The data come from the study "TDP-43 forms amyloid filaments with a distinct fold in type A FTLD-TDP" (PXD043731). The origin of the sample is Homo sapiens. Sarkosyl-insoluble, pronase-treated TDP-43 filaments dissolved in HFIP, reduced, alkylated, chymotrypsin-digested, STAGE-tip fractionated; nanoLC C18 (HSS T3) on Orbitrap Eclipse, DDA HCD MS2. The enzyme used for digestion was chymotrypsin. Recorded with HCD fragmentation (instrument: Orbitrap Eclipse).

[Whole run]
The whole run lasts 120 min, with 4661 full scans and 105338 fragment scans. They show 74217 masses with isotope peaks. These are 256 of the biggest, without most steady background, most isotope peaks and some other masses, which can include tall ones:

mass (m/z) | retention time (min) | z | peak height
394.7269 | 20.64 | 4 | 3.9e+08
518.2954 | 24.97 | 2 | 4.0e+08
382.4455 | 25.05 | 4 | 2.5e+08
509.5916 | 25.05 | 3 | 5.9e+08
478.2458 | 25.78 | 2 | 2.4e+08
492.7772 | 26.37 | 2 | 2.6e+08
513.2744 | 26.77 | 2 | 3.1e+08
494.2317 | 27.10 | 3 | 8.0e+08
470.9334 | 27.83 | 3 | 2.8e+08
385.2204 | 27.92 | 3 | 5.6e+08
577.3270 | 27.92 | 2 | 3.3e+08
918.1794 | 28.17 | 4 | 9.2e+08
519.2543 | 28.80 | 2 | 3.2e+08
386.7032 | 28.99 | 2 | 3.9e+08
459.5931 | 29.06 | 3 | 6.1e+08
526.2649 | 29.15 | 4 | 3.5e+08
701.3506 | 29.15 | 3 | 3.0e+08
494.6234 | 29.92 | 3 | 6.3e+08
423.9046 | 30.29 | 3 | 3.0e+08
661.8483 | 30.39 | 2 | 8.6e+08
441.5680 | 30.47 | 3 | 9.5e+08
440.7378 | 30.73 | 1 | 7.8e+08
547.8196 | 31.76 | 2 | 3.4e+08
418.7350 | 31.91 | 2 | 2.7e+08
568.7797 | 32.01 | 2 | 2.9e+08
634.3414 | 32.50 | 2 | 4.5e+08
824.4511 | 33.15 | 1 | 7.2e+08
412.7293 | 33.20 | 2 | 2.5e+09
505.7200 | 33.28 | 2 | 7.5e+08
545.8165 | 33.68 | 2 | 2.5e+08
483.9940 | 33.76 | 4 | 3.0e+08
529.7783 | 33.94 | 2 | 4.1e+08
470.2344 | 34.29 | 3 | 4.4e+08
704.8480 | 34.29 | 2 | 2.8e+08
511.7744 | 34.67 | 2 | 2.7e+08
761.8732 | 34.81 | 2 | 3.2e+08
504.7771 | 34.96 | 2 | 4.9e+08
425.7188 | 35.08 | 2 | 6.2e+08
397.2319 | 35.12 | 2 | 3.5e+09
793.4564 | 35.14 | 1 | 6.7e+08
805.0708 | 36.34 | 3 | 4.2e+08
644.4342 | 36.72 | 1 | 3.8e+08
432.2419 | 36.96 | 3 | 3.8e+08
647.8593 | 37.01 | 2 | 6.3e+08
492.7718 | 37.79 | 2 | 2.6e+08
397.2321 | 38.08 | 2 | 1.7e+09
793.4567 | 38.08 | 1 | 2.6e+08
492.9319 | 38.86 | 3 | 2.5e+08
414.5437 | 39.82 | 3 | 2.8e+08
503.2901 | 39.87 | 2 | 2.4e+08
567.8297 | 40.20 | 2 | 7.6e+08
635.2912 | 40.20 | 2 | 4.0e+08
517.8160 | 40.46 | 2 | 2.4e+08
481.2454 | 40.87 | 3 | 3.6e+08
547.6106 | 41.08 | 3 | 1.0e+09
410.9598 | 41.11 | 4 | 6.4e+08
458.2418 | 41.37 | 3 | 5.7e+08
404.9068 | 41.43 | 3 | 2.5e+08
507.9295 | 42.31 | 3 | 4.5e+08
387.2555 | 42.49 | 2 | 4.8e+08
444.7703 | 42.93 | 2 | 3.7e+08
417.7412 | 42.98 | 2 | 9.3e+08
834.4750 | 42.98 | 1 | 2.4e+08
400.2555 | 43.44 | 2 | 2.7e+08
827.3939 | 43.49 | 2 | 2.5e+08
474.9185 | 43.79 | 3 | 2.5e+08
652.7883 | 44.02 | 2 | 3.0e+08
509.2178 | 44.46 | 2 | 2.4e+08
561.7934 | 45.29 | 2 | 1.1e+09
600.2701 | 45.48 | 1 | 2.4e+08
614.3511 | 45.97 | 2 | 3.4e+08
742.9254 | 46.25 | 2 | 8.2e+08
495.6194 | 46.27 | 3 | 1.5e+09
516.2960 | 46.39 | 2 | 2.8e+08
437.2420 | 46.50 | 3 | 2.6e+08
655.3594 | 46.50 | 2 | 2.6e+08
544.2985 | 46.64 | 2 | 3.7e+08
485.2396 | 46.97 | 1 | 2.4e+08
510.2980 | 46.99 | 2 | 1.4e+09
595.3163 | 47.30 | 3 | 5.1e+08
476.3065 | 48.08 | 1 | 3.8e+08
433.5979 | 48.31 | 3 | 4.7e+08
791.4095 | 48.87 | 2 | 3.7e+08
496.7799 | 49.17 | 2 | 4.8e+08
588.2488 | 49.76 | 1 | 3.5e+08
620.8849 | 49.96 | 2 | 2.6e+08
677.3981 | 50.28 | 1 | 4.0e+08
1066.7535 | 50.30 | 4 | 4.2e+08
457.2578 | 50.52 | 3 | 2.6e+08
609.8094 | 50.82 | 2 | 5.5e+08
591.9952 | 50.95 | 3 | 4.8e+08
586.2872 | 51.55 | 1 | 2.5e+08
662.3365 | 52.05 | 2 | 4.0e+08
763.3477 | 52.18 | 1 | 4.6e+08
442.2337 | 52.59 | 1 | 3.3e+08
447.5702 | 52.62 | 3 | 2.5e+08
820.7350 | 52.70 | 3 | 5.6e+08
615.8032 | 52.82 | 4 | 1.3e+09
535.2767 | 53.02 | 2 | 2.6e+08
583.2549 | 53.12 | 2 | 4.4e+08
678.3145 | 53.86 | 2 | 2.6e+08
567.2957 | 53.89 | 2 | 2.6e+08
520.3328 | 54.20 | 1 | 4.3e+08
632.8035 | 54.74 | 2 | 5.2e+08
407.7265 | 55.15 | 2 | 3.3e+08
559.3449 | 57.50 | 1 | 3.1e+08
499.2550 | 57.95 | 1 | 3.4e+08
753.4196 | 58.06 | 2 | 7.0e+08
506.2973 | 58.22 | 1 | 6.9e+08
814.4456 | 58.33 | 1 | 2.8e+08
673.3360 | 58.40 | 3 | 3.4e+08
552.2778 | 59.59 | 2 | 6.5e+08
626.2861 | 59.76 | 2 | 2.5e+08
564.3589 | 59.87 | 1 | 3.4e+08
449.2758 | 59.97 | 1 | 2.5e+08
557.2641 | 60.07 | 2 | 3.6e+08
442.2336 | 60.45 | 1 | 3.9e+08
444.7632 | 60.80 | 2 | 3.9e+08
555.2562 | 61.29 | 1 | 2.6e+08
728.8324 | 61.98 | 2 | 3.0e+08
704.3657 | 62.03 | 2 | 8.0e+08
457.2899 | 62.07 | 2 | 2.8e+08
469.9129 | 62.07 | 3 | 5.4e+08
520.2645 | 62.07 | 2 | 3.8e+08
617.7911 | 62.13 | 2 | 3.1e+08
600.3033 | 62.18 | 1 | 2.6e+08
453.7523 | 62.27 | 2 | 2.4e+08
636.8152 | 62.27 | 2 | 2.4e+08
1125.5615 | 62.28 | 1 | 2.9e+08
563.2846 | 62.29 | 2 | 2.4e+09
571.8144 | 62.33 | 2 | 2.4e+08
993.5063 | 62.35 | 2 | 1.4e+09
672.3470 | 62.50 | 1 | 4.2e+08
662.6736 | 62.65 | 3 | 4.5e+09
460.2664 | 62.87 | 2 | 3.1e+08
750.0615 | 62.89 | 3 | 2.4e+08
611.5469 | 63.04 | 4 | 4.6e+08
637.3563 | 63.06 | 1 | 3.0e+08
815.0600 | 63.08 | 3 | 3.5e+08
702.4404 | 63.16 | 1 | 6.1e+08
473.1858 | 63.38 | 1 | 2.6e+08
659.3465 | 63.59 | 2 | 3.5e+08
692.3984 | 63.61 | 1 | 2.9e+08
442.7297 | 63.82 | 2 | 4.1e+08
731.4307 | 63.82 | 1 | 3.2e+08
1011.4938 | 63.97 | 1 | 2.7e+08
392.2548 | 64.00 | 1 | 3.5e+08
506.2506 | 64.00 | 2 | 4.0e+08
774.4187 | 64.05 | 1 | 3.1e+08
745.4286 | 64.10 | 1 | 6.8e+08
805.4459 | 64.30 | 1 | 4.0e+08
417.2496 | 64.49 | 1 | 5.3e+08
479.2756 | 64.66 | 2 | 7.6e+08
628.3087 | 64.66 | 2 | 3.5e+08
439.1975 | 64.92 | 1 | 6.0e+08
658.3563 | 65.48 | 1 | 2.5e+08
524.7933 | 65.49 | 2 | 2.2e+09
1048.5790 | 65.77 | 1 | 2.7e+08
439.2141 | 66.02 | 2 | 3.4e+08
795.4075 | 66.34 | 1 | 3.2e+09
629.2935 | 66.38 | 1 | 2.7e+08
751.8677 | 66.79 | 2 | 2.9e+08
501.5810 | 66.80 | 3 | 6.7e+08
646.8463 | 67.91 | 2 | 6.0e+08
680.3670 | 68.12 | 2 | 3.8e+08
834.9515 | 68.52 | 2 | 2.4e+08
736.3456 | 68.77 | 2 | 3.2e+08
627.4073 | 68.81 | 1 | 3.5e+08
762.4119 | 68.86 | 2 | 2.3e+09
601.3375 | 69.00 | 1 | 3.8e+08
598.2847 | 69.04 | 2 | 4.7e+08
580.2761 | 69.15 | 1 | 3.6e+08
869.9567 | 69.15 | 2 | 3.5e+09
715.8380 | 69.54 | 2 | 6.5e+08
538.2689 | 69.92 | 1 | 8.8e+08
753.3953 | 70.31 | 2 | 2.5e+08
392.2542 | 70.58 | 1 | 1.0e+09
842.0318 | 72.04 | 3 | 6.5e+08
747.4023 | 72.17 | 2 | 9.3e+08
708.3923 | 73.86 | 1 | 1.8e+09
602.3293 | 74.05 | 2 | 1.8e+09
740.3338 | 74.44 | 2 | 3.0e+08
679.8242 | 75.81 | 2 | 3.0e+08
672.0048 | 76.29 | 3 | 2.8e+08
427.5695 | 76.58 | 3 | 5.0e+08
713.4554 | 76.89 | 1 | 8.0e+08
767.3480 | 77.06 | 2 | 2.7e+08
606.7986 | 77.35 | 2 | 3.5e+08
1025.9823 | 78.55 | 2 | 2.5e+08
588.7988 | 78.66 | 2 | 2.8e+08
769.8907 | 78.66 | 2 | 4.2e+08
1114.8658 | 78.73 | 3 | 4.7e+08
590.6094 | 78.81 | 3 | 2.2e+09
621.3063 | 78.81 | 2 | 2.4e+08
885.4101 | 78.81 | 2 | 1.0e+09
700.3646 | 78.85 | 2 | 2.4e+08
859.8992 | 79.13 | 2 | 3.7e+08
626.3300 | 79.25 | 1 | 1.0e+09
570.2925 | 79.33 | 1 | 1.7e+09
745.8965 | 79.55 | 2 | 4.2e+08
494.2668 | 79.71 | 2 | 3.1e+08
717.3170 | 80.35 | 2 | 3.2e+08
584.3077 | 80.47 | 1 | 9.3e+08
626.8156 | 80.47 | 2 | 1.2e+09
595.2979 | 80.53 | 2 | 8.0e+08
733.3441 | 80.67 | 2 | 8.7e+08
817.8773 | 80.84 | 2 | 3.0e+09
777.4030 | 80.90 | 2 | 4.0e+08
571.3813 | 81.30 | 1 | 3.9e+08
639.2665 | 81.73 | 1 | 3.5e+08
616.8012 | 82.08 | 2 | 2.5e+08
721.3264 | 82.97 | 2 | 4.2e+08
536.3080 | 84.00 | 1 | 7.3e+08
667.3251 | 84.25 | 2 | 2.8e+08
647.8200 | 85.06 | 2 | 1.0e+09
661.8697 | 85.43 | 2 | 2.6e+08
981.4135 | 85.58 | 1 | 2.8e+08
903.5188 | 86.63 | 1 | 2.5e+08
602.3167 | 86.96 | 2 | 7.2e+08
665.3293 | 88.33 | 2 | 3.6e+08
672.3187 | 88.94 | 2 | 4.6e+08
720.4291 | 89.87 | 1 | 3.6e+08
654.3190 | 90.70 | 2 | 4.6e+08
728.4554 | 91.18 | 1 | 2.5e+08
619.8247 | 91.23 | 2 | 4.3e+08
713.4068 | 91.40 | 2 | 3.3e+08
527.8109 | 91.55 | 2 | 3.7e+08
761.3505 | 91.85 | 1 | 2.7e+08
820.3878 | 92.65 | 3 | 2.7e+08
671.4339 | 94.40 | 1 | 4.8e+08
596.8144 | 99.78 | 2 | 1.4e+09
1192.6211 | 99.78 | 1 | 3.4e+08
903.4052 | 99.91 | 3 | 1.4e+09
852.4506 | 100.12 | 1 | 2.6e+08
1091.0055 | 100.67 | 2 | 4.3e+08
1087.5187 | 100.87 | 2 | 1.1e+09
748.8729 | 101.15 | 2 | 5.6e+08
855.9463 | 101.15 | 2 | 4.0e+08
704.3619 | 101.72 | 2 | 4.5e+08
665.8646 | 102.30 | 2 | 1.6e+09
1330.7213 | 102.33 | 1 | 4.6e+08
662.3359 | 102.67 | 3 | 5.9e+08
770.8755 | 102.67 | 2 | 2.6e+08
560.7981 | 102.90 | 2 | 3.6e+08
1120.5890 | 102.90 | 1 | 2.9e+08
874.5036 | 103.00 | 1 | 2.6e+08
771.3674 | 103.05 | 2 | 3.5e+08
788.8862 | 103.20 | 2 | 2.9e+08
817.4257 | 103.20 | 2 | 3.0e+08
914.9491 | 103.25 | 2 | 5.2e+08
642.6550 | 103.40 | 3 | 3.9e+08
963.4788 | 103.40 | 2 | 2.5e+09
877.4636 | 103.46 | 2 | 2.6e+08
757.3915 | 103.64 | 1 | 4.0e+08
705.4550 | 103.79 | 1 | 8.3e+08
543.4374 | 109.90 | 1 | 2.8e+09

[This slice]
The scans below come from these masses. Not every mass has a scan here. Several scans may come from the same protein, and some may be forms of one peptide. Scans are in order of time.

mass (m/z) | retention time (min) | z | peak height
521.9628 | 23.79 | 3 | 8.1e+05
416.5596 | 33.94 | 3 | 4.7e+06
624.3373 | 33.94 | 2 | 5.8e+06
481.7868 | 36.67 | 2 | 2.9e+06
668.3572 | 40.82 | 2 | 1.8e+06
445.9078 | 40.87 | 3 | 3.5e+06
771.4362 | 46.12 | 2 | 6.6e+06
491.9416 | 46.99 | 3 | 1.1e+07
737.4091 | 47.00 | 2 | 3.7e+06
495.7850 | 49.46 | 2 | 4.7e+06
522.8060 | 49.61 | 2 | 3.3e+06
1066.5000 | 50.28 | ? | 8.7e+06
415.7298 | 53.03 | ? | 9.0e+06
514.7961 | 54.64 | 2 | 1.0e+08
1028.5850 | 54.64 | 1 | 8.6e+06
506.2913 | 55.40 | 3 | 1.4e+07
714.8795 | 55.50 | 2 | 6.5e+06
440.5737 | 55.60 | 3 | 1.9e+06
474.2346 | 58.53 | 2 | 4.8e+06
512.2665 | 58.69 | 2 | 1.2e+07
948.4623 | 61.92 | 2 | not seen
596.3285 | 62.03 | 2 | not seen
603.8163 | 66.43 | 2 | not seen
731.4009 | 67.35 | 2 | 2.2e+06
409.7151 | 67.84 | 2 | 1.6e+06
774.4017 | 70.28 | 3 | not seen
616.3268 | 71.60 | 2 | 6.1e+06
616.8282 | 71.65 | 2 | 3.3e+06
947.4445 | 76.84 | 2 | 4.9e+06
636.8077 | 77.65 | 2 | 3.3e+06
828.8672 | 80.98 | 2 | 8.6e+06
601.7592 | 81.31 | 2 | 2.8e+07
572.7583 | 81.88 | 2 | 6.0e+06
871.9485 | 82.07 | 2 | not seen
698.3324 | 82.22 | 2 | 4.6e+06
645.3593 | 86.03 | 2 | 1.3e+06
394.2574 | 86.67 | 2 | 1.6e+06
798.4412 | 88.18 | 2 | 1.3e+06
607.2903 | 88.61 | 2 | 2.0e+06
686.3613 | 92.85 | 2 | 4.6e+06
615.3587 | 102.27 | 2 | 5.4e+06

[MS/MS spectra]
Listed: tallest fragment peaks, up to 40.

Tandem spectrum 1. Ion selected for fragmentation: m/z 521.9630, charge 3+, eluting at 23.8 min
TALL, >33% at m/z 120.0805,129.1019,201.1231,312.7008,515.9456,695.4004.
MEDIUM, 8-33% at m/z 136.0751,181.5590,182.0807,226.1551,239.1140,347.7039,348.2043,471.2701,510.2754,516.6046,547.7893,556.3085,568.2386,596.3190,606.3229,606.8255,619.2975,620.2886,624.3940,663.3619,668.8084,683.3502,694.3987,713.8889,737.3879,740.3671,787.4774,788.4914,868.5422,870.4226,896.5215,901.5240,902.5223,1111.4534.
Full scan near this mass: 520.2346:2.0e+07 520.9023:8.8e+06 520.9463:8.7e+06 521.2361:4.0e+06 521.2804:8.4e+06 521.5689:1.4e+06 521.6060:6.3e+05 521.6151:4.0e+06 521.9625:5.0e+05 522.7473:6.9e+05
Labelled peaks:
136.0751 immonium Y
182.0807 y1
201.1231 a2
510.2754 y9-H2O^2+
547.7893 y10^2+
737.3879 y6
Best match: DLKIGKATPKDSKY (0.45); else KKGGLNGVDIYSLVT (0.05)
From: Exopolyphosphatase PRUNE1 (PRUNE1, Q86TP1), if the peptide is right

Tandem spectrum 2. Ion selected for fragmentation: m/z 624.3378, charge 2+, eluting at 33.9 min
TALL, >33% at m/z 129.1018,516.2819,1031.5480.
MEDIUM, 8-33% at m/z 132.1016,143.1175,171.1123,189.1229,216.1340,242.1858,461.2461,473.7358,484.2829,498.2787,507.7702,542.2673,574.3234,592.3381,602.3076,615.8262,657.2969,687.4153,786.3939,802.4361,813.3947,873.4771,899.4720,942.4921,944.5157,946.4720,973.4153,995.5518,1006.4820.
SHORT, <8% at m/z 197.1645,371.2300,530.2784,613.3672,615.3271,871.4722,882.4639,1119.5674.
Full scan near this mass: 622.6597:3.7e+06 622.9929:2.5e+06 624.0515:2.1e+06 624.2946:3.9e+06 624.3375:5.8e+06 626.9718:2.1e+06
Labelled peaks:
132.1016 y1
171.1123 y2-H2O
189.1229 y2
242.1858 b2
371.2300 b3
473.7358 b8^2+
530.2784 b9^2+
592.3381 prec-CH4SO^2+
613.3672 b5
615.3271 prec-H2O^2+
615.8262 prec-NH3^2+
882.4639 b8-CH4SO
942.4921 y9-CH4SO
946.4720 b8
995.5518 b9-CH4SO
1006.4820 y9
1119.5674 y10
Best match: KLENKM(ox)EGIGL (0.99)
From: PRA1 family protein 3 (ARL6IP5, O75915)

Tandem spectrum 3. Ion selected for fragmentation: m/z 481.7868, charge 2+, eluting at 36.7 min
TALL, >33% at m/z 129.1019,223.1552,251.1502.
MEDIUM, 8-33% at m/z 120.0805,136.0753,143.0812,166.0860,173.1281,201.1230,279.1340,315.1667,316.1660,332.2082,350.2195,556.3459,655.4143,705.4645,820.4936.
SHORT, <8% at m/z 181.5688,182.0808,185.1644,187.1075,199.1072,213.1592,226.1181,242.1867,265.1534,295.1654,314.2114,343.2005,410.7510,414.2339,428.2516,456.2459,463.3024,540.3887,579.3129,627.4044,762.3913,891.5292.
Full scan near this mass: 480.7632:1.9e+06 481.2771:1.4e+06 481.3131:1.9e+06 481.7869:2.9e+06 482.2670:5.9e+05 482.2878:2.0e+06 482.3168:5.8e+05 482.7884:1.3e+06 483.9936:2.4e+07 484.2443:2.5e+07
Labelled peaks:
143.0812 b2
213.1592 y2-H2O
350.2195 y3-H2O
410.7510 y7^2+
463.3024 y4-H2O
820.4936 y7
891.5292 y8
Best match: AAPLELHVL (0.55)
From: Cadherin-16 (CDH16, O75309), if the peptide is right

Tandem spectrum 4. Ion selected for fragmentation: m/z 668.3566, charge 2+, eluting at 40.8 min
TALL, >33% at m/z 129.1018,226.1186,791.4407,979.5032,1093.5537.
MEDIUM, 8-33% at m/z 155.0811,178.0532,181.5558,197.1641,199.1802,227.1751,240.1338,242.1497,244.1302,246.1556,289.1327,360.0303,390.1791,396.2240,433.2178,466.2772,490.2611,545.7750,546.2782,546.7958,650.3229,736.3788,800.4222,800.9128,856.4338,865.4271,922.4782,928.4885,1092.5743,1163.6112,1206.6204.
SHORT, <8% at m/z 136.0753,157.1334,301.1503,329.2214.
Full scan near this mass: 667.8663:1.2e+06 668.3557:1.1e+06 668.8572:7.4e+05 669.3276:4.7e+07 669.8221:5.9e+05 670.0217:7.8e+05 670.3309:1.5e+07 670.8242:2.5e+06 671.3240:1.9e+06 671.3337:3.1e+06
Labelled peaks:
136.0753 immonium Y
155.0811 b2-H2O
226.1186 b3-H2O
242.1497 AIG internal
244.1302 b3
396.2240 y6^2+
466.2772 y3
490.2611 y8^2+
546.7958 y9^2+
791.4407 y6
922.4782 y7
979.5032 y8
1092.5743 y9
1163.6112 y10
Best match: ATAIGMPVEKRY (0.99)
From: Major facilitator superfamily domain-containing protein 10 (MFSD10, Q14728)

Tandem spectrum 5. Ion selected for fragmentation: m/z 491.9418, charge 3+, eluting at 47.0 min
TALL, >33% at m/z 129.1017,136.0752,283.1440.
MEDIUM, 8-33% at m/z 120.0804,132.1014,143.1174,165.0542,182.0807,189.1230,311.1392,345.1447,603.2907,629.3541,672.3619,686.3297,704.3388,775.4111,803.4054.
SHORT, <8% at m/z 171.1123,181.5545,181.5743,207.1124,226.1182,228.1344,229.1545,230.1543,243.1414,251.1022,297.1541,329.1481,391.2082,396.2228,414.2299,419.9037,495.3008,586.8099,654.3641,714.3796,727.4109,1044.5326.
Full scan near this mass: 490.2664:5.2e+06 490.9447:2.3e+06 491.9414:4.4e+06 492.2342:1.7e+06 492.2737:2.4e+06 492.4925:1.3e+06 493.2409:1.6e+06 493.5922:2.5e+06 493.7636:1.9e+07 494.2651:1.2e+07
Against scan 2, the neutral mass is about 226.14 Da heavier. The peaks in common include scan 2's y1 and y2. Moved by the same mass, divided by the ion's charge: that scan's b8^2+ to 586.8099 (b10^2+ here).
Labelled peaks:
132.1014 y1
171.1123 y2-H2O
189.1230 y2
226.1182 b2-NH3
243.1414 b2
586.8099 b10^2+
727.4109 b6
Best match: KNKLENKMEGIGL (0.90)
From: PRA1 family protein 3 (ARL6IP5, O75915)

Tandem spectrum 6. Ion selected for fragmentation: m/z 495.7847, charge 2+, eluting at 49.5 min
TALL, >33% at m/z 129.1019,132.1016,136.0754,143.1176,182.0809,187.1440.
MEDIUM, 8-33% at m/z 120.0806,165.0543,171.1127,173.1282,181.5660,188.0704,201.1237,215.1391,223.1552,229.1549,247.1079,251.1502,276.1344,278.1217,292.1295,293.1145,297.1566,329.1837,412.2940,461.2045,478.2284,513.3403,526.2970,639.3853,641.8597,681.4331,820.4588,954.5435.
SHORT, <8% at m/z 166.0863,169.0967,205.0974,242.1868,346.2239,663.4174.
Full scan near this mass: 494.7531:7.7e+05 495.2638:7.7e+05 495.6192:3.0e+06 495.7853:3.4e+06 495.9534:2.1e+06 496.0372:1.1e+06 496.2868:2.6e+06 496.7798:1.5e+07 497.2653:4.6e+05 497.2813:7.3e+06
Labelled peaks:
136.0754 immonium Y
143.1176 a2
171.1127 b2
182.0809 y1
292.1295 y2-H2O
293.1145 y2-NH3
297.1566 PAQ internal
412.2940 b4
461.2045 y4-NH3
478.2284 y4
513.3403 b5
663.4174 b7-H2O
681.4331 b7
820.4588 y7
Best match: GLLKTPAQY (0.99)
From: Annexin A2 (ANXA2, P07355) (or a close relative)

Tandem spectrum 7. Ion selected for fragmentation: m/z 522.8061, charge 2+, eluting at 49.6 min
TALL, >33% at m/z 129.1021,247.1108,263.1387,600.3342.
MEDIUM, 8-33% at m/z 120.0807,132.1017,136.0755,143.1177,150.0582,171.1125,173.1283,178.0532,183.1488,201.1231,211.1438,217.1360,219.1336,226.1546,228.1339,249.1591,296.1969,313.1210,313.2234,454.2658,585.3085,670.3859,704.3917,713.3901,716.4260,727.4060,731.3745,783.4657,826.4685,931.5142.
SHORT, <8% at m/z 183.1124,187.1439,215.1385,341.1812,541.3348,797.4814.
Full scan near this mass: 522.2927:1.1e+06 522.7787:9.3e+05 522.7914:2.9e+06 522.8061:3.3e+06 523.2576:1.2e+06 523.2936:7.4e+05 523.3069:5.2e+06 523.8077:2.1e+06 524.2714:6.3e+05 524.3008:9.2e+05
Labelled peaks:
132.1017 y1
143.1177 a2
171.1125 b2
201.1231 y2-H2O
219.1336 y2
228.1339 b3
600.3342 y6-NH3
704.3917 y7
727.4060 b8
826.4685 b9
931.5142 y10
Best match: IGGISKGNVSL (0.99)
From: Major facilitator superfamily domain-containing protein 10 (MFSD10, Q14728)

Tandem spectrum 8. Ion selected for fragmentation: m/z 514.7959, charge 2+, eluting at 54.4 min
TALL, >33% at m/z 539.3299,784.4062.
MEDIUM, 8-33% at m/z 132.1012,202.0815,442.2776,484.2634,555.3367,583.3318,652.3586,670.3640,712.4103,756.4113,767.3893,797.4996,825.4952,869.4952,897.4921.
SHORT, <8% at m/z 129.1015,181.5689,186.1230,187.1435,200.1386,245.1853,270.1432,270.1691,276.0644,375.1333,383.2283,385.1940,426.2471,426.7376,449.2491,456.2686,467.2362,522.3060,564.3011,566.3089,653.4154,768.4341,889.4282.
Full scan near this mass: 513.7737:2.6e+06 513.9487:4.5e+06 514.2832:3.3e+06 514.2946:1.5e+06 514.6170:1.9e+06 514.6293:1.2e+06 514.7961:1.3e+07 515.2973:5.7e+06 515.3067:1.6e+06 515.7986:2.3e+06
Labelled peaks:
132.1012 y1
202.0815 SN internal
245.1853 y2
385.1940 b3
442.2776 RVVS internal
449.2491 b8^2+
456.2686 a4
467.2362 b4-NH3
484.2634 b4
555.3367 a5
566.3089 b5-NH3
583.3318 b5
652.3586 b6-H2O
670.3640 b6
756.4113 a7
784.4062 b7
869.4952 a8
897.4921 b8
Best match: NNRVVSNLL (0.99)
From: PRA1 family protein 3 (ARL6IP5, O75915)

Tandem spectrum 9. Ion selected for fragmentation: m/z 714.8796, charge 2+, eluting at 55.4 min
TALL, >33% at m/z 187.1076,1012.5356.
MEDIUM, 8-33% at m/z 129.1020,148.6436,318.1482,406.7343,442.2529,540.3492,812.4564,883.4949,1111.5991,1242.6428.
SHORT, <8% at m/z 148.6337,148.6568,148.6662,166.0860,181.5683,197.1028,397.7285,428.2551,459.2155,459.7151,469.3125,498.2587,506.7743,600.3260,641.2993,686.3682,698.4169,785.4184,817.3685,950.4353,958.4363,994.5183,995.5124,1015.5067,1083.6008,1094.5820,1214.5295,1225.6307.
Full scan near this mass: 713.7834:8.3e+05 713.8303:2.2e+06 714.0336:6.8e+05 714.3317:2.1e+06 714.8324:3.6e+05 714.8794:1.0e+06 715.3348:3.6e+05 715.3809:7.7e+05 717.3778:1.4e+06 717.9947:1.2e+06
Labelled peaks:
187.1076 y2
318.1482 y3
397.7285 b9-H2O^2+
406.7343 b9^2+
442.2529 b10^2+
469.3125 b5
498.2587 b11-NH3^2+
506.7743 b11^2+
540.3492 b6
698.4169 b8
812.4564 b9
883.4949 b10
994.5183 b11-H2O
995.5124 b11-NH3
1012.5356 b11
1094.5820 b12-NH3
1111.5991 b12
1225.6307 b13-NH3
1242.6428 b13
Best match: AGVKIAGTNAEVMPA (0.99)
From: Glutamine synthetase (GLUL, P15104)

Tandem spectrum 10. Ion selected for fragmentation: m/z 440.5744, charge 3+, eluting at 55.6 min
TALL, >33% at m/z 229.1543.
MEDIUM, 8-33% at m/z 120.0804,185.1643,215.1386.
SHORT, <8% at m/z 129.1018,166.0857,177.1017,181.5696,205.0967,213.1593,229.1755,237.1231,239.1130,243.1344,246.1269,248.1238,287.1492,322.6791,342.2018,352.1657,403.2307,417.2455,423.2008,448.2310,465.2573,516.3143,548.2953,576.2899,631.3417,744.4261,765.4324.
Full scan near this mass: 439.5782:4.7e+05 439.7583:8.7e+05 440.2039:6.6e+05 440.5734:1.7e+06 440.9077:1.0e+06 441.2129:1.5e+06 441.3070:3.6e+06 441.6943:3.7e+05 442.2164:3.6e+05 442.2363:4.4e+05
Labelled peaks:
120.0804 immonium F
243.1344 y2-H2O
287.1492 b2-NH3
417.2455 y3
448.2310 b4
465.2573 y8^2+
516.3143 y4
548.2953 a5
576.2899 b5
631.3417 y5
744.4261 y6
Best match: FRSGQLDVREL (0.99)
From: Transforming growth factor-beta receptor-associated protein 1 (TGFBRAP1, Q8WUH2)

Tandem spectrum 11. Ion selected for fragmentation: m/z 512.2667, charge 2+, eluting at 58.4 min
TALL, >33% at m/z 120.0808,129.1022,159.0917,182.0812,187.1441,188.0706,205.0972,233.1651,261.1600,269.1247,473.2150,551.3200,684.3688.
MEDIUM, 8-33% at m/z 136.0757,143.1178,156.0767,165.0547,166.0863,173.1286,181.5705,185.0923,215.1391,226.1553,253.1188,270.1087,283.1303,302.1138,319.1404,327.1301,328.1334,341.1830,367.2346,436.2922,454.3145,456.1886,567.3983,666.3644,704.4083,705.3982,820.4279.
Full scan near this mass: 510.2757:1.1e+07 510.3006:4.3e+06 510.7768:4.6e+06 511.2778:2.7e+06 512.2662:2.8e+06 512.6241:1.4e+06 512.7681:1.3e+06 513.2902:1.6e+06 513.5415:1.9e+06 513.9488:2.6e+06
Labelled peaks:
159.0917 immonium W
185.0923 a2
205.0972 y1
269.1247 PGN internal
302.1138 y2-NH3
319.1404 y2
341.1830 b3
436.2922 PKPI internal
456.1886 y4-NH3
473.2150 y4
551.3200 b5
705.3982 b7
Best match: DPKPIPGNW (0.99)
From: Glutamine synthetase (GLUL, P15104)

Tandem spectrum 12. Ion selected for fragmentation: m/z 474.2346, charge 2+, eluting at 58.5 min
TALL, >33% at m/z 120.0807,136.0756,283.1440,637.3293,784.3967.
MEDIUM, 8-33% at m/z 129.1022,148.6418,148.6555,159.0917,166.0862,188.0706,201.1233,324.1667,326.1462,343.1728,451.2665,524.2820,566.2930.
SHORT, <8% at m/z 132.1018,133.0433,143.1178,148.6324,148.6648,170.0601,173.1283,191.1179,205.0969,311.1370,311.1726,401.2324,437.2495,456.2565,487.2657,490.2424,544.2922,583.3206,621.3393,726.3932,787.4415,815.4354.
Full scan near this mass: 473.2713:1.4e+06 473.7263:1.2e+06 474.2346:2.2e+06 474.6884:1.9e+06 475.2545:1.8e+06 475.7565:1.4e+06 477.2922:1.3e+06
Labelled peaks:
120.0807 immonium F
136.0756 immonium Y
283.1440 a2
311.1370 b2
343.1728 ADR internal
451.2665 y3
456.2565 ADRL internal
490.2424 FADR internal
566.2930 y4
637.3293 y5
784.3967 y6
Best match: YFADRLY (0.99)
From: Annexin A2 (ANXA2, P07355)

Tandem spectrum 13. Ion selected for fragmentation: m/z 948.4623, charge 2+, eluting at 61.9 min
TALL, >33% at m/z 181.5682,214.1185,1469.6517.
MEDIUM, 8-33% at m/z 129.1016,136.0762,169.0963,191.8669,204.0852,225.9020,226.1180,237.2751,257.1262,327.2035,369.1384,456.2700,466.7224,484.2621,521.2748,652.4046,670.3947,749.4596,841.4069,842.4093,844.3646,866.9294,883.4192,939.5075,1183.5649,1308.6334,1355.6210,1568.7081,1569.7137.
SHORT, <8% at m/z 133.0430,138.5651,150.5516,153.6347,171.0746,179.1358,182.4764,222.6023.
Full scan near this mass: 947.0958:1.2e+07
Labelled peaks:
136.0762 immonium Y
214.1185 b2
327.2035 b3
841.4069 y7
842.4093 y7 iso1
939.5075 b9
1183.5649 y10
1355.6210 y12
1469.6517 y13
1568.7081 y14
1569.7137 y14 iso1
Best match: VNIVNGDVQDSTRSDLY selected as M+1 (0.90)
From: Transforming growth factor-beta receptor-associated protein 1 (TGFBRAP1, Q8WUH2)

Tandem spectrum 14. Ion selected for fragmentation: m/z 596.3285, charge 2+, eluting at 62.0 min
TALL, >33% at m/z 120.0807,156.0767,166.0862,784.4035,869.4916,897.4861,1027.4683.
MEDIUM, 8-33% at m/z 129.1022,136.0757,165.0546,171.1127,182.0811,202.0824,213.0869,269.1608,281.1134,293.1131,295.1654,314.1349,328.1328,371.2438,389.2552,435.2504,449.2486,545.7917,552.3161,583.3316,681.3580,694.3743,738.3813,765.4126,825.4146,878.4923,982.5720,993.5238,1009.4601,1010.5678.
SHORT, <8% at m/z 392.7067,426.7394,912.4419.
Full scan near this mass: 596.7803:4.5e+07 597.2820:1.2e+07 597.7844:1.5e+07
Compared with scan 8, this peptide measures about 163.07 Da heavier. The peaks in common include scan 8's b5, b7, b8 and b8^2+. Shifted by that mass: that scan's y1 to 295.1654 (y2 here).
Labelled peaks:
136.0757 immonium Y
182.0811 y1
295.1654 y2
392.7067 b7^2+
449.2486 b8^2+
583.3316 b5
784.4035 b7
869.4916 a8
897.4861 b8
1010.5678 b9
Best match: NNRVVSNLLY (0.90)
From: PRA1 family protein 3 (ARL6IP5, O75915)

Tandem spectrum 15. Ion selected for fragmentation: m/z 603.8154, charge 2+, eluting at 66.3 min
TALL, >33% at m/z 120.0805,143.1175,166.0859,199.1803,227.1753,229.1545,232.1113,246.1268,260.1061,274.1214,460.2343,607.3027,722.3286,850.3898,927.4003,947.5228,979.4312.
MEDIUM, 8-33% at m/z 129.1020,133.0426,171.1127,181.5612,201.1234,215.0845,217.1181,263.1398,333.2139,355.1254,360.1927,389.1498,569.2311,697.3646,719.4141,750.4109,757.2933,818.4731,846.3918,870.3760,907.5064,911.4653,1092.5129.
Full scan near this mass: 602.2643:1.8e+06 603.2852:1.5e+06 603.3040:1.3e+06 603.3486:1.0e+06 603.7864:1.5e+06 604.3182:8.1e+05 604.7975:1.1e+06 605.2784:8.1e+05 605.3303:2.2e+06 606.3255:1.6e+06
Labelled peaks:
129.1020 y1-H2O
133.0426 a1
229.1545 y2-NH3
232.1113 a2
260.1061 b2
333.2139 y3
389.1498 b3
719.4141 y6
818.4731 y7
947.5228 y8
Best match: C(cam)VEVC(cam)IISVK (0.90)
From: Transforming growth factor-beta receptor-associated protein 1 (TGFBRAP1, Q8WUH2)

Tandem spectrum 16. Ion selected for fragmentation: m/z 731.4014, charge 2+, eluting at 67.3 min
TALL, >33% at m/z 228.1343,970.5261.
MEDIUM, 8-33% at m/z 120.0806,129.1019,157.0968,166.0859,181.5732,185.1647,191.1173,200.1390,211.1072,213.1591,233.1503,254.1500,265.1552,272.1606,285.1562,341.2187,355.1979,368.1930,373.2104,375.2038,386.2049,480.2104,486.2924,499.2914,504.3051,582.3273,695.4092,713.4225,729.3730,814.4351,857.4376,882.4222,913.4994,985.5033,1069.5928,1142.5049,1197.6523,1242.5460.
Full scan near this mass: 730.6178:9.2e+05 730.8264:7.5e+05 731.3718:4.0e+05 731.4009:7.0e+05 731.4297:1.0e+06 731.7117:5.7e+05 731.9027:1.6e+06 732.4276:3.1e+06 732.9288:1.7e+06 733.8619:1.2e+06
Labelled peaks:
120.0806 immonium F
166.0859 y1
185.1647 a2
213.1591 b2
265.1552 y2
285.1562 GVQ internal
341.2187 b3
375.2038 y3-H2O
814.4351 b7
913.4994 b8
970.5261 b9
1069.5928 b10
1197.6523 b11
Best match: VLQKSEEVGVQVF (0.99)
From: Transforming growth factor-beta receptor-associated protein 1 (TGFBRAP1, Q8WUH2)

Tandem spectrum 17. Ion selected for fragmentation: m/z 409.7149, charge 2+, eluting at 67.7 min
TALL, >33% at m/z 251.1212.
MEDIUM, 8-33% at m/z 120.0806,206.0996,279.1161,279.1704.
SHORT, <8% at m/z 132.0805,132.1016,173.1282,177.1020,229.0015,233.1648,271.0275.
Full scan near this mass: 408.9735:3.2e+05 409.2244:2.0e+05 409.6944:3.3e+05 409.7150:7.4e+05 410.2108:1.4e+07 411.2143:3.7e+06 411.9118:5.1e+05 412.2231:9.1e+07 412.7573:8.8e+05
Labelled peaks:
120.0806 immonium F
132.1016 y1
251.1212 a2
279.1161 b2
Best match: MFIHASL (0.75)
From: PRA1 family protein 3 (ARL6IP5, O75915), if the peptide is right

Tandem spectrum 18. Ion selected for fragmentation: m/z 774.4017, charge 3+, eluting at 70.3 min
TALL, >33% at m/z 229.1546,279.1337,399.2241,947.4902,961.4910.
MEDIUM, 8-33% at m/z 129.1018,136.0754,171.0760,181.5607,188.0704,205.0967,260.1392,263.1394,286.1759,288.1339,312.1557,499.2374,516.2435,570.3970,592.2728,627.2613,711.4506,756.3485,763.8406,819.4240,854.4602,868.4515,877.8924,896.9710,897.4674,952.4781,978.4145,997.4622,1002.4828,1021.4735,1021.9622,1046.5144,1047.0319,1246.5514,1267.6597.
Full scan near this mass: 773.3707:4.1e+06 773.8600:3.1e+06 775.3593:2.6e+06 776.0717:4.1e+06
Labelled peaks: none
Best match: none found

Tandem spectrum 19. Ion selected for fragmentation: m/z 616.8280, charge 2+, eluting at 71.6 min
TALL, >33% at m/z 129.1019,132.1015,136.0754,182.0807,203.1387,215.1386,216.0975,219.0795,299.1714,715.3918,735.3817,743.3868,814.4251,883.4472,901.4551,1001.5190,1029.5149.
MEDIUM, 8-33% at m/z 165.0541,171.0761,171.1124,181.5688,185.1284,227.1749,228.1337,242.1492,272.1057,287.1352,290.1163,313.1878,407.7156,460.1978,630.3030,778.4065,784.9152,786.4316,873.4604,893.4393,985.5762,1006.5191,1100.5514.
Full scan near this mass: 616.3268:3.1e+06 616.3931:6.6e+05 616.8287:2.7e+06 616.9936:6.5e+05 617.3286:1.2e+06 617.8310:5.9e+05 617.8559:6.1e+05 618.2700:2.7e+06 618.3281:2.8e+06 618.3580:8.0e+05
Labelled peaks:
132.1015 y1
171.1124 IG internal
185.1284 y2-H2O
203.1387 y2
216.0975 SQ internal
219.0795 a2
242.1492 GIA internal
287.1352 ASQ internal
313.1878 y3-H2O
407.7156 b8^2+
460.1978 b4
630.3030 b6
715.3918 a7
743.3868 b7
786.4316 a8
814.4251 b8
873.4604 a9
883.4472 b9-H2O
901.4551 b9
985.5762 y10
1001.5190 a10
1029.5149 b10
1100.5514 b11
Best match: DMGRIGIASQAL selected as M+1 (0.99)
From: Short-chain specific acyl-CoA dehydrogenase, mitochondrial (ACADS, P16219)

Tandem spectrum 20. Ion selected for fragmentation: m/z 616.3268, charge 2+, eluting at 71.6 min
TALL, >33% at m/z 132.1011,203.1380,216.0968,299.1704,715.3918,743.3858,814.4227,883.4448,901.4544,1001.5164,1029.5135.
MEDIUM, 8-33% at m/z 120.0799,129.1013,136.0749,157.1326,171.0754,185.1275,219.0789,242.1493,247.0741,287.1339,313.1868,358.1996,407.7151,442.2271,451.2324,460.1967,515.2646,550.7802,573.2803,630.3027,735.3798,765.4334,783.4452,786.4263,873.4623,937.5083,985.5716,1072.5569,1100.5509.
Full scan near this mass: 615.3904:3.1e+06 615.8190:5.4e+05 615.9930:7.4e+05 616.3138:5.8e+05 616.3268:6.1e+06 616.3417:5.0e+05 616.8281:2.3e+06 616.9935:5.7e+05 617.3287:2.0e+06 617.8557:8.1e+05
Labelled peaks:
132.1011 y1
185.1275 y2-H2O
203.1380 y2
216.0968 SQ internal
219.0789 a2
242.1493 GIA internal
247.0741 b2
287.1339 ASQ internal
313.1868 y3-H2O
407.7151 b8^2+
442.2271 b9-H2O^2+
451.2324 b9^2+
460.1967 b4
515.2646 b10^2+
550.7802 b11^2+
573.2803 b5
630.3027 b6
715.3918 a7
743.3858 b7
786.4263 a8
814.4227 b8
873.4623 a9
883.4448 b9-H2O
901.4544 b9
985.5716 y10
1001.5164 a10
1029.5135 b10
1072.5569 a11
1100.5509 b11
Best match: DMGRIGIASQAL (0.99)
From: Short-chain specific acyl-CoA dehydrogenase, mitochondrial (ACADS, P16219)

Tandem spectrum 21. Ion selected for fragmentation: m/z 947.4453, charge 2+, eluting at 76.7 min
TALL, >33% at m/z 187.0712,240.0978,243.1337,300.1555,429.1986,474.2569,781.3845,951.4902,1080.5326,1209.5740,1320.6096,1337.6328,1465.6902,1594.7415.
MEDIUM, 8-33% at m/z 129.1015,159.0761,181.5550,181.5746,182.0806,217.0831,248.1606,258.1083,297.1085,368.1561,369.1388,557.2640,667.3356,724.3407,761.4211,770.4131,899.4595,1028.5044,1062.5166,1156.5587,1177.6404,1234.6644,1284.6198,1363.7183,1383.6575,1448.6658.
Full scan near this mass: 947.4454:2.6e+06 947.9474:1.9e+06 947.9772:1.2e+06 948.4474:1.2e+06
Labelled peaks:
159.0761 a2
182.0806 y1
187.0712 b2
217.0831 TD internal
240.0978 EQ-H2O internal
243.1337 LE internal
258.1083 EQ internal
297.1085 y2
300.1555 b3
429.1986 b4
667.3356 y5
724.3407 y12-H2O^2+
781.3845 y6
951.4902 y8
1062.5166 y9-H2O
1080.5326 y9
1209.5740 y10
1320.6096 y11-NH3
1337.6328 y11
1383.6575 b12
1448.6658 y12-NH3
1465.6902 y12
1594.7415 y13
Best match: DALEQQEEGINRLTDY (0.99)
From: PRA1 family protein 3 (ARL6IP5, O75915)

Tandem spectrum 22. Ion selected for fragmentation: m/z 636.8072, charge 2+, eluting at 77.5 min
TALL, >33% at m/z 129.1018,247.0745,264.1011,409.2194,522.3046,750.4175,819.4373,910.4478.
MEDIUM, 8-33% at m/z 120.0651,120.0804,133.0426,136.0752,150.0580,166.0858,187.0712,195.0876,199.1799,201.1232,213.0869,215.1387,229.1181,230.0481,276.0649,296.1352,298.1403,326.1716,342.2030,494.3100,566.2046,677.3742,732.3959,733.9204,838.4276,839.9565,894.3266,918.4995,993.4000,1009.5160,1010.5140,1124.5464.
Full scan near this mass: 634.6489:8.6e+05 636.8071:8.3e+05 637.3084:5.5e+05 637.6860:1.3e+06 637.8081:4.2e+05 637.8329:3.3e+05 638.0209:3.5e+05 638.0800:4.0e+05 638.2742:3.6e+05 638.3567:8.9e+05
Labelled peaks:
133.0426 immonium C(cam)
150.0580 y1
195.0876 b2
201.1232 LD-CO internal
215.1387 TI internal
229.1181 LD internal
247.0745 y2-NH3
264.1011 y2
276.0649 DC(cam) internal
296.1352 b3
342.2030 ILD internal
409.2194 b4
494.3100 a5
522.3046 b5
732.3959 b7-H2O
750.4175 b7
910.4478 b8
1009.5160 b9
1010.5140 b9 iso1
Best match: HGTIILDC(cam)VNM (0.99)
From: Exopolyphosphatase PRUNE1 (PRUNE1, Q86TP1)

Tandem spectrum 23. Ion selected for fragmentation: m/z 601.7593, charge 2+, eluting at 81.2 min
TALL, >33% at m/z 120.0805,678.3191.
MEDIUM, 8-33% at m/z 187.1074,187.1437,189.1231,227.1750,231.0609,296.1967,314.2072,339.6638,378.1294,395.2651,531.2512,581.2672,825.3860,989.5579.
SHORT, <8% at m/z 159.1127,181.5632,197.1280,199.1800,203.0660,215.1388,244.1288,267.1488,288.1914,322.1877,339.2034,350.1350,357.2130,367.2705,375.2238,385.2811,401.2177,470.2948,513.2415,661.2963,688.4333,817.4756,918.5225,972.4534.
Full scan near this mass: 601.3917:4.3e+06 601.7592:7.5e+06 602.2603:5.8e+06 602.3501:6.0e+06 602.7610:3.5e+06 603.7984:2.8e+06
Labelled peaks:
120.0805 immonium F
203.0660 a2
231.0609 b2
322.1877 y2
339.6638 y6^2+
350.1350 a3
378.1294 b3
513.2415 PGSDR internal
581.2672 y5
661.2963 y6-NH3
678.3191 y6
825.3860 y7
972.4534 y8
Best match: DDFFPGSDRF (0.99)
From: PRA1 family protein 3 (ARL6IP5, O75915)
Probable second peptide in the scan: TLATETVRSIL/2 at m/z 602.35, with b2 215.1388, y6 688.4333, y7 817.4756, y8 918.5225, y9 989.5579

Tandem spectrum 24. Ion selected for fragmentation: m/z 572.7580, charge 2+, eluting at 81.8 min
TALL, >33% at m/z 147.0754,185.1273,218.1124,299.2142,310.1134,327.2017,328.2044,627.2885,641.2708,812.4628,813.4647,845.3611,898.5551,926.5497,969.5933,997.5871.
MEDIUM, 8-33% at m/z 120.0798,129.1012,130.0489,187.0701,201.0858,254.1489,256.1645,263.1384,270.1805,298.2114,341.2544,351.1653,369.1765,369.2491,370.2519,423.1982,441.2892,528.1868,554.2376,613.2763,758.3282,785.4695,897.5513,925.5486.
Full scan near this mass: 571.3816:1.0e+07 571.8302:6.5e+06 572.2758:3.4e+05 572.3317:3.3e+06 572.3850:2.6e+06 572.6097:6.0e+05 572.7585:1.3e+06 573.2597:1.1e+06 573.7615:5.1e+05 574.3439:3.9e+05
Labelled peaks:
187.0701 b2
369.1765 b4-H2O
627.2885 y5
758.3282 y6
845.3611 y7
Best match: EGISMGDHLW (0.90)
From: Glutamine synthetase (GLUL, P15104)

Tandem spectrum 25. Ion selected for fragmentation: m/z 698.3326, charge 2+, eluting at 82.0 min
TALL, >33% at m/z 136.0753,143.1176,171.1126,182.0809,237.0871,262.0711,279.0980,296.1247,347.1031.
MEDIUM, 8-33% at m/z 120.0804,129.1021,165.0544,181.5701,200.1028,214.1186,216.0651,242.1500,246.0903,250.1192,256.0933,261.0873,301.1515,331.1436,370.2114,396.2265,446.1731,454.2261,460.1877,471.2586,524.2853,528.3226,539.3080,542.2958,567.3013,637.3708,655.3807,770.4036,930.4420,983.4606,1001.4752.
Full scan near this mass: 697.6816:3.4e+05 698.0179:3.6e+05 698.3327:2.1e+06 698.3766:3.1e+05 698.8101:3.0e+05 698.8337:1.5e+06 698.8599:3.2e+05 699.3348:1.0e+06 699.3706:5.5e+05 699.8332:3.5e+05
Labelled peaks:
136.0753 immonium Y
143.1176 a2
171.1126 b2
182.0809 y1
200.1028 AQ internal
214.1186 VN internal
242.1500 b3
279.0980 y2-NH3
296.1247 y2
301.1515 AQT internal
331.1436 C(cam)AV internal
347.1031 DC(cam)A internal
370.2114 b4
446.1731 DC(cam)AV internal
454.2261 b5-NH3
460.1877 ALDC(cam) internal
471.2586 b5
524.2853 b6-H2O
542.2958 b6
637.3708 b7-H2O
655.3807 b7
770.4036 b8
930.4420 b9
983.4606 b10-H2O
1001.4752 b10
Best match: GIAQTALDC(cam)AVNY (0.99)
From: Short-chain specific acyl-CoA dehydrogenase, mitochondrial (ACADS, P16219)

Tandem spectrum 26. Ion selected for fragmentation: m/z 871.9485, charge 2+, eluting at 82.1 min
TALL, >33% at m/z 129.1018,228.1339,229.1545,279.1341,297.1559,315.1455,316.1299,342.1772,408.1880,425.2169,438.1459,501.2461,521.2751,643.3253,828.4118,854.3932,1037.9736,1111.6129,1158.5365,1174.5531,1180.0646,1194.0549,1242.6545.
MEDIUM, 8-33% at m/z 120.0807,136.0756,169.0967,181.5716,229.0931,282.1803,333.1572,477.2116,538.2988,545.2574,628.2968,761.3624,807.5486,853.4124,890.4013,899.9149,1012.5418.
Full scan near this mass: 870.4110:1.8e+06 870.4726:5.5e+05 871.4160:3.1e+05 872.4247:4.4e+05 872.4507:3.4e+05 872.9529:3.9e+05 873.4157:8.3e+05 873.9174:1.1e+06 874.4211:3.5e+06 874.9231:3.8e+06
Compared with scan 9, this peptide measures about 314.14 Da heavier. Shared peaks include that scan's b11, b12 and b13. Moved by the same mass: scan 9's y2 to 501.2461 (y4 here).
Labelled peaks:
228.1339 b3
315.1455 y2-H2O
316.1299 y2-NH3
333.1572 y2
501.2461 y4
1012.5418 b11
1111.6129 b12
1242.6545 b13
Best match: AGVKIAGTNAEVMPAQW (0.90)
From: Glutamine synthetase (GLUL, P15104)

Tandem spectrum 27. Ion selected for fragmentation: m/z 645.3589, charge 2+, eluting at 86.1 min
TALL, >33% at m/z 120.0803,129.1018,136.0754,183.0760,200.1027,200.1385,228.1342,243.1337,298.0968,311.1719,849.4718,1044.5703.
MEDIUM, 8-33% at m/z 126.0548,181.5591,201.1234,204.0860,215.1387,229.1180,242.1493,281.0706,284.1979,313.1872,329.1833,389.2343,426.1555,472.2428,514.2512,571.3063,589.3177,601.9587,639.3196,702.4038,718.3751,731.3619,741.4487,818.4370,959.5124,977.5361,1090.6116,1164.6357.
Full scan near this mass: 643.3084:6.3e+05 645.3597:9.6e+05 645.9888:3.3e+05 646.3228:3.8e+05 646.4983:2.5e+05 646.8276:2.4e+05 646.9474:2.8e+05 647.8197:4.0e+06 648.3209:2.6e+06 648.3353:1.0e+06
Labelled peaks:
120.0803 immonium F
183.0760 b2-NH3
200.1027 b2
243.1337 y2-H2O
311.1719 EAK-H2O internal
313.1872 b3
329.1833 EAK internal
389.2343 y3
571.3063 y5-H2O
589.3177 y5
702.4038 y6
849.4718 y7
959.5124 y8-H2O
977.5361 y8
1090.6116 y9
Best match: AQLQFLEAKEL (0.99)
From: Transforming growth factor-beta receptor-associated protein 1 (TGFBRAP1, Q8WUH2)

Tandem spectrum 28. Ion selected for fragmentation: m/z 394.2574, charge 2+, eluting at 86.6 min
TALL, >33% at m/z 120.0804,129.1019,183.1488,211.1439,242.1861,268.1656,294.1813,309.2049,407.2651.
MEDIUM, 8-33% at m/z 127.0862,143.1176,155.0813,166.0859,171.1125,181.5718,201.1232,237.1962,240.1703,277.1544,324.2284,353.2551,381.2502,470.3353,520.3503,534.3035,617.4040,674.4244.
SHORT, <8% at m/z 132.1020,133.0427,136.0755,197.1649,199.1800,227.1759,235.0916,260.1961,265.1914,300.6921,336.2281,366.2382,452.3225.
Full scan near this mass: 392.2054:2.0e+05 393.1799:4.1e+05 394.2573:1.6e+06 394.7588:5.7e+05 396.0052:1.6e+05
Labelled peaks:
120.0804 immonium F
127.0862 GP-CO internal
143.1176 a2
155.0813 GP internal
166.0859 y1
171.1125 b2
183.1488 PI-CO internal
199.1800 IL-CO internal
211.1439 PI internal
227.1759 IL internal
240.1703 a3
242.1861 LK internal
268.1656 b3
277.1544 y2-NH3
294.1813 y2
300.6921 y5-NH3^2+
309.2049 y5^2+
324.2284 PIL internal
353.2551 a4
381.2502 b4
407.2651 y3
452.3225 PILK internal
520.3503 y4
617.4040 y5
674.4244 y6
Best match: LGPILKF (0.99)
From: Short-chain specific acyl-CoA dehydrogenase, mitochondrial (ACADS, P16219)

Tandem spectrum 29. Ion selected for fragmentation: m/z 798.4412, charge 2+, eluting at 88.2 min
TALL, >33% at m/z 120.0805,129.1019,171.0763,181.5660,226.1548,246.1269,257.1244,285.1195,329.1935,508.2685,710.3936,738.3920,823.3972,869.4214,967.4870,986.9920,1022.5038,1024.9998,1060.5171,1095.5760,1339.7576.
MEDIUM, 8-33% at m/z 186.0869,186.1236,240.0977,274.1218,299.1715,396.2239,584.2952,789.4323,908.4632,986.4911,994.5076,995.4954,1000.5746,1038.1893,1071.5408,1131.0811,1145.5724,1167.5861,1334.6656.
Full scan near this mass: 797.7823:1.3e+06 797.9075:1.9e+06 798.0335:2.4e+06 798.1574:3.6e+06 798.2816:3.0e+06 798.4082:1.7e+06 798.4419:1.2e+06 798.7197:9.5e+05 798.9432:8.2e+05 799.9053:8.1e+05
Labelled peaks:
186.0869 b2
240.0977 b3-NH3
257.1244 b3
789.4323 prec-H2O^2+
1000.5746 y9
1334.6656 b13-NH3
1339.7576 y12
Best match: QGAPEILDRQTAALL (0.60)
From: Exopolyphosphatase PRUNE1 (PRUNE1, Q86TP1), if the peptide is right

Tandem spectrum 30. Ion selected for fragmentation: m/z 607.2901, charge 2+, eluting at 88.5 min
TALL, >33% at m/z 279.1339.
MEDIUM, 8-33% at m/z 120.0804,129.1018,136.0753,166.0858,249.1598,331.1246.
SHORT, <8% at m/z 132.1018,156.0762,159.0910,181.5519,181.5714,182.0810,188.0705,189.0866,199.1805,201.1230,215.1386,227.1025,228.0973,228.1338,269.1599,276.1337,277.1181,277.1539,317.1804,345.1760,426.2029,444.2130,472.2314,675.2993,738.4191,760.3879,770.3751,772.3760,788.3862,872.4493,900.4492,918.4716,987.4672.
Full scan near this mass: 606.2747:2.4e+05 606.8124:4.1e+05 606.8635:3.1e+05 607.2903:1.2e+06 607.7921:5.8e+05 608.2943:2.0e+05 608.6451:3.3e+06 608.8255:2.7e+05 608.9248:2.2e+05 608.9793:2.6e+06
Labelled peaks:
120.0804 immonium F
136.0753 immonium Y
182.0810 y1
189.0866 b2
228.0973 b3-H2O
279.1339 y2
317.1804 a4
331.1246 SQD internal
345.1760 b4
426.2029 y3
675.2993 b7
760.3879 a8
770.3751 b8-H2O
788.3862 b8
Best match: STGVSQDLFPY (0.99)
From: Transforming growth factor-beta receptor-associated protein 1 (TGFBRAP1, Q8WUH2)

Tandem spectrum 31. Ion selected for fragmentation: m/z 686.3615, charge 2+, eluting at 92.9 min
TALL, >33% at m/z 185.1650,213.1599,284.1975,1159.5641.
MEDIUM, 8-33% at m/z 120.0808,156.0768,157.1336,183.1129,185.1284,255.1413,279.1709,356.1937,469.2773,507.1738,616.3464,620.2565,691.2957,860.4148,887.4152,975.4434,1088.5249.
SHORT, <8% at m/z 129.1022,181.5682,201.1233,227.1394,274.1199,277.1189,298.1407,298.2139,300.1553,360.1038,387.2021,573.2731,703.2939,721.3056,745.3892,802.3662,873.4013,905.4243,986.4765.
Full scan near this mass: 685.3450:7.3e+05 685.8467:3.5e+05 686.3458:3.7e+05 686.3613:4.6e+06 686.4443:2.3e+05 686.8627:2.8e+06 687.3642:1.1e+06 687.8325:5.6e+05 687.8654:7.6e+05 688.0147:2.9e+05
Labelled peaks:
120.0808 immonium F
156.0768 y1
157.1336 IA-CO internal
183.1129 TV-H2O internal
185.1284 IA internal
185.1650 a2
201.1233 TV internal
213.1599 b2
277.1189 EF internal
284.1975 b3
298.2139 IAL internal
300.1553 ALD internal
356.1937 y3
360.1038 DDE internal
469.2773 y4
507.1738 DDEF internal
616.3464 y5
745.3892 y6
860.4148 y7
975.4434 y8
1088.5249 y9
1159.5641 y10
Best match: VIALDDEFITVH (0.99)
From: Transforming growth factor-beta receptor-associated protein 1 (TGFBRAP1, Q8WUH2)

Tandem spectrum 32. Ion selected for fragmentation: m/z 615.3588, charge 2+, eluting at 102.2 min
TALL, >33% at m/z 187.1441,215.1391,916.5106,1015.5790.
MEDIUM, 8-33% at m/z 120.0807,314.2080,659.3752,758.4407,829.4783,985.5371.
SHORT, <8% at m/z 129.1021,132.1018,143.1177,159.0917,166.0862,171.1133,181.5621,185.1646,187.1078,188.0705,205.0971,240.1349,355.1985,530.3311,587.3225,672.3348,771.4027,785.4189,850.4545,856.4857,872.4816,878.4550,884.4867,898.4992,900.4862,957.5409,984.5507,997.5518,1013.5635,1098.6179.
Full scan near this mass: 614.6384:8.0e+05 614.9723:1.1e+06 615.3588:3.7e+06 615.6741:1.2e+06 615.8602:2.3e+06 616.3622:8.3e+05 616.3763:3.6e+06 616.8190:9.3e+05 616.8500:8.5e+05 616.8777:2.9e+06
Labelled peaks:
132.1018 y1
143.1177 AV-CO internal
171.1133 AV internal
187.1078 VS internal
187.1441 a2
215.1391 b2
314.2080 b3
530.3311 y4
659.3752 y5
758.4407 y6
829.4783 y7
856.4857 b8
898.4992 y8-H2O
916.5106 y8
957.5409 a9
985.5371 b9
1015.5790 y9
1098.6179 b10
Best match: TLVSAVERELL (0.99)
From: Transforming growth factor-beta receptor-associated protein 1 (TGFBRAP1, Q8WUH2)

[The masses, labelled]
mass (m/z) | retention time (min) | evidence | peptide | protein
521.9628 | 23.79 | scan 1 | DLKIGKATPKDSKY (only a guess) | PRUNE1, if the peptide is right
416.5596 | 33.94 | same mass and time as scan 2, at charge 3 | KLENKM(ox)EGIGL | ARL6IP5
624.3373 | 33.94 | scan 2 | KLENKM(ox)EGIGL | ARL6IP5
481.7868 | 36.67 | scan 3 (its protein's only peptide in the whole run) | AAPLELHVL (uncertain) | CDH16, if the peptide is right (rests on one peptide)
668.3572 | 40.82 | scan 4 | ATAIGMPVEKRY | MFSD10
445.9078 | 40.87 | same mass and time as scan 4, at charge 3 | ATAIGMPVEKRY | MFSD10
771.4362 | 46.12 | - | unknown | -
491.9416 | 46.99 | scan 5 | KNKLENKMEGIGL | ARL6IP5
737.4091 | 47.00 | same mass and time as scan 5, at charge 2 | KNKLENKMEGIGL | ARL6IP5
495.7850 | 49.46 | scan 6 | GLLKTPAQY | ANXA2 (or a close relative)
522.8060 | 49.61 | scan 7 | IGGISKGNVSL | MFSD10
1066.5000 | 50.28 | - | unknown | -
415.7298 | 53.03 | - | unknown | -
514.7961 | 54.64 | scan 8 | NNRVVSNLL | ARL6IP5
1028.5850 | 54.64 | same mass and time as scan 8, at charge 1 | NNRVVSNLL | ARL6IP5
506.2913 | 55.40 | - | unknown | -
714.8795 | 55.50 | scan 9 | AGVKIAGTNAEVMPA | GLUL
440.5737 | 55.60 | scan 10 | FRSGQLDVREL | TGFBRAP1
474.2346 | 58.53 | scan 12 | YFADRLY | ANXA2
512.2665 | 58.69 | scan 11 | DPKPIPGNW | GLUL
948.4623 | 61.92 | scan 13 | VNIVNGDVQDSTRSDLY selected as M+1 | TGFBRAP1
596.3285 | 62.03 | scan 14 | NNRVVSNLLY | ARL6IP5
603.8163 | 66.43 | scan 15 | C(cam)VEVC(cam)IISVK | TGFBRAP1
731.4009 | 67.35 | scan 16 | VLQKSEEVGVQVF | TGFBRAP1
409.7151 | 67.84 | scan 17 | MFIHASL (uncertain) | ARL6IP5, if the peptide is right
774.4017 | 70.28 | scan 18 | unknown | -
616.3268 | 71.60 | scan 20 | DMGRIGIASQAL | ACADS
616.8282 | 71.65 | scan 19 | DMGRIGIASQAL selected as M+1 | ACADS
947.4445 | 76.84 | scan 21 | DALEQQEEGINRLTDY | ARL6IP5
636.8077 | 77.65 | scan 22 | HGTIILDC(cam)VNM | PRUNE1
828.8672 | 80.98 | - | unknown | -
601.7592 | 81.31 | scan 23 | DDFFPGSDRF | ARL6IP5
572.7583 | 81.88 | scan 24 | EGISMGDHLW | GLUL
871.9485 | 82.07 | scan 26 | AGVKIAGTNAEVMPAQW | GLUL
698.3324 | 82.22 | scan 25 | GIAQTALDC(cam)AVNY | ACADS
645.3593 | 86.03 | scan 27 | AQLQFLEAKEL | TGFBRAP1
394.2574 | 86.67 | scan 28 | LGPILKF | ACADS
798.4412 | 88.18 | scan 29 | QGAPEILDRQTAALL (uncertain) | PRUNE1, if the peptide is right
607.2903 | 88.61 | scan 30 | STGVSQDLFPY | TGFBRAP1
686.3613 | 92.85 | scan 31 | VIALDDEFITVH | TGFBRAP1
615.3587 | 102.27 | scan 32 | TLVSAVERELL | TGFBRAP1

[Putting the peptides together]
- Scans 2, 5, 8, 14, 21 and 23: 6 peptides of PRA1 family protein 3 (ARL6IP5, O75915). These scans cover residues 12-21, 33-42, 145-157 and 167-182 of its 188 residues. Scan 17 may belong here too.
- Scans 4 and 7: 2 peptides of Major facilitator superfamily domain-containing protein 10 (MFSD10, Q14728). These scans cover residues 72-83 and 149-159 of its 455 residues.
- Scans 6 and 12: 2 peptides of Annexin A2 (ANXA2, P07355). These scans cover residues 101-109 and 269-275 of its 339 residues. 1 of the peptides could also come from a close relative.
- Scans 9, 11, 24 and 26: 4 peptides of Glutamine synthetase (GLUL, P15104). These scans cover residues 186-202, 210-219 and 239-247 of its 373 residues.
- Scans 10, 13, 15, 16, 27, 30, 31 and 32: 8 peptides of Transforming growth factor-beta receptor-associated protein 1 (TGFBRAP1, Q8WUH2). These scans cover residues 8-18, 135-144, 194-204, 260-271, 362-383, 510-526 and 549-561 of its 860 residues.
- Scans 19, 20, 25 and 28: 3 peptides of Short-chain specific acyl-CoA dehydrogenase, mitochondrial (ACADS, P16219). These scans cover residues 124-130 and 269-293 of its 412 residues.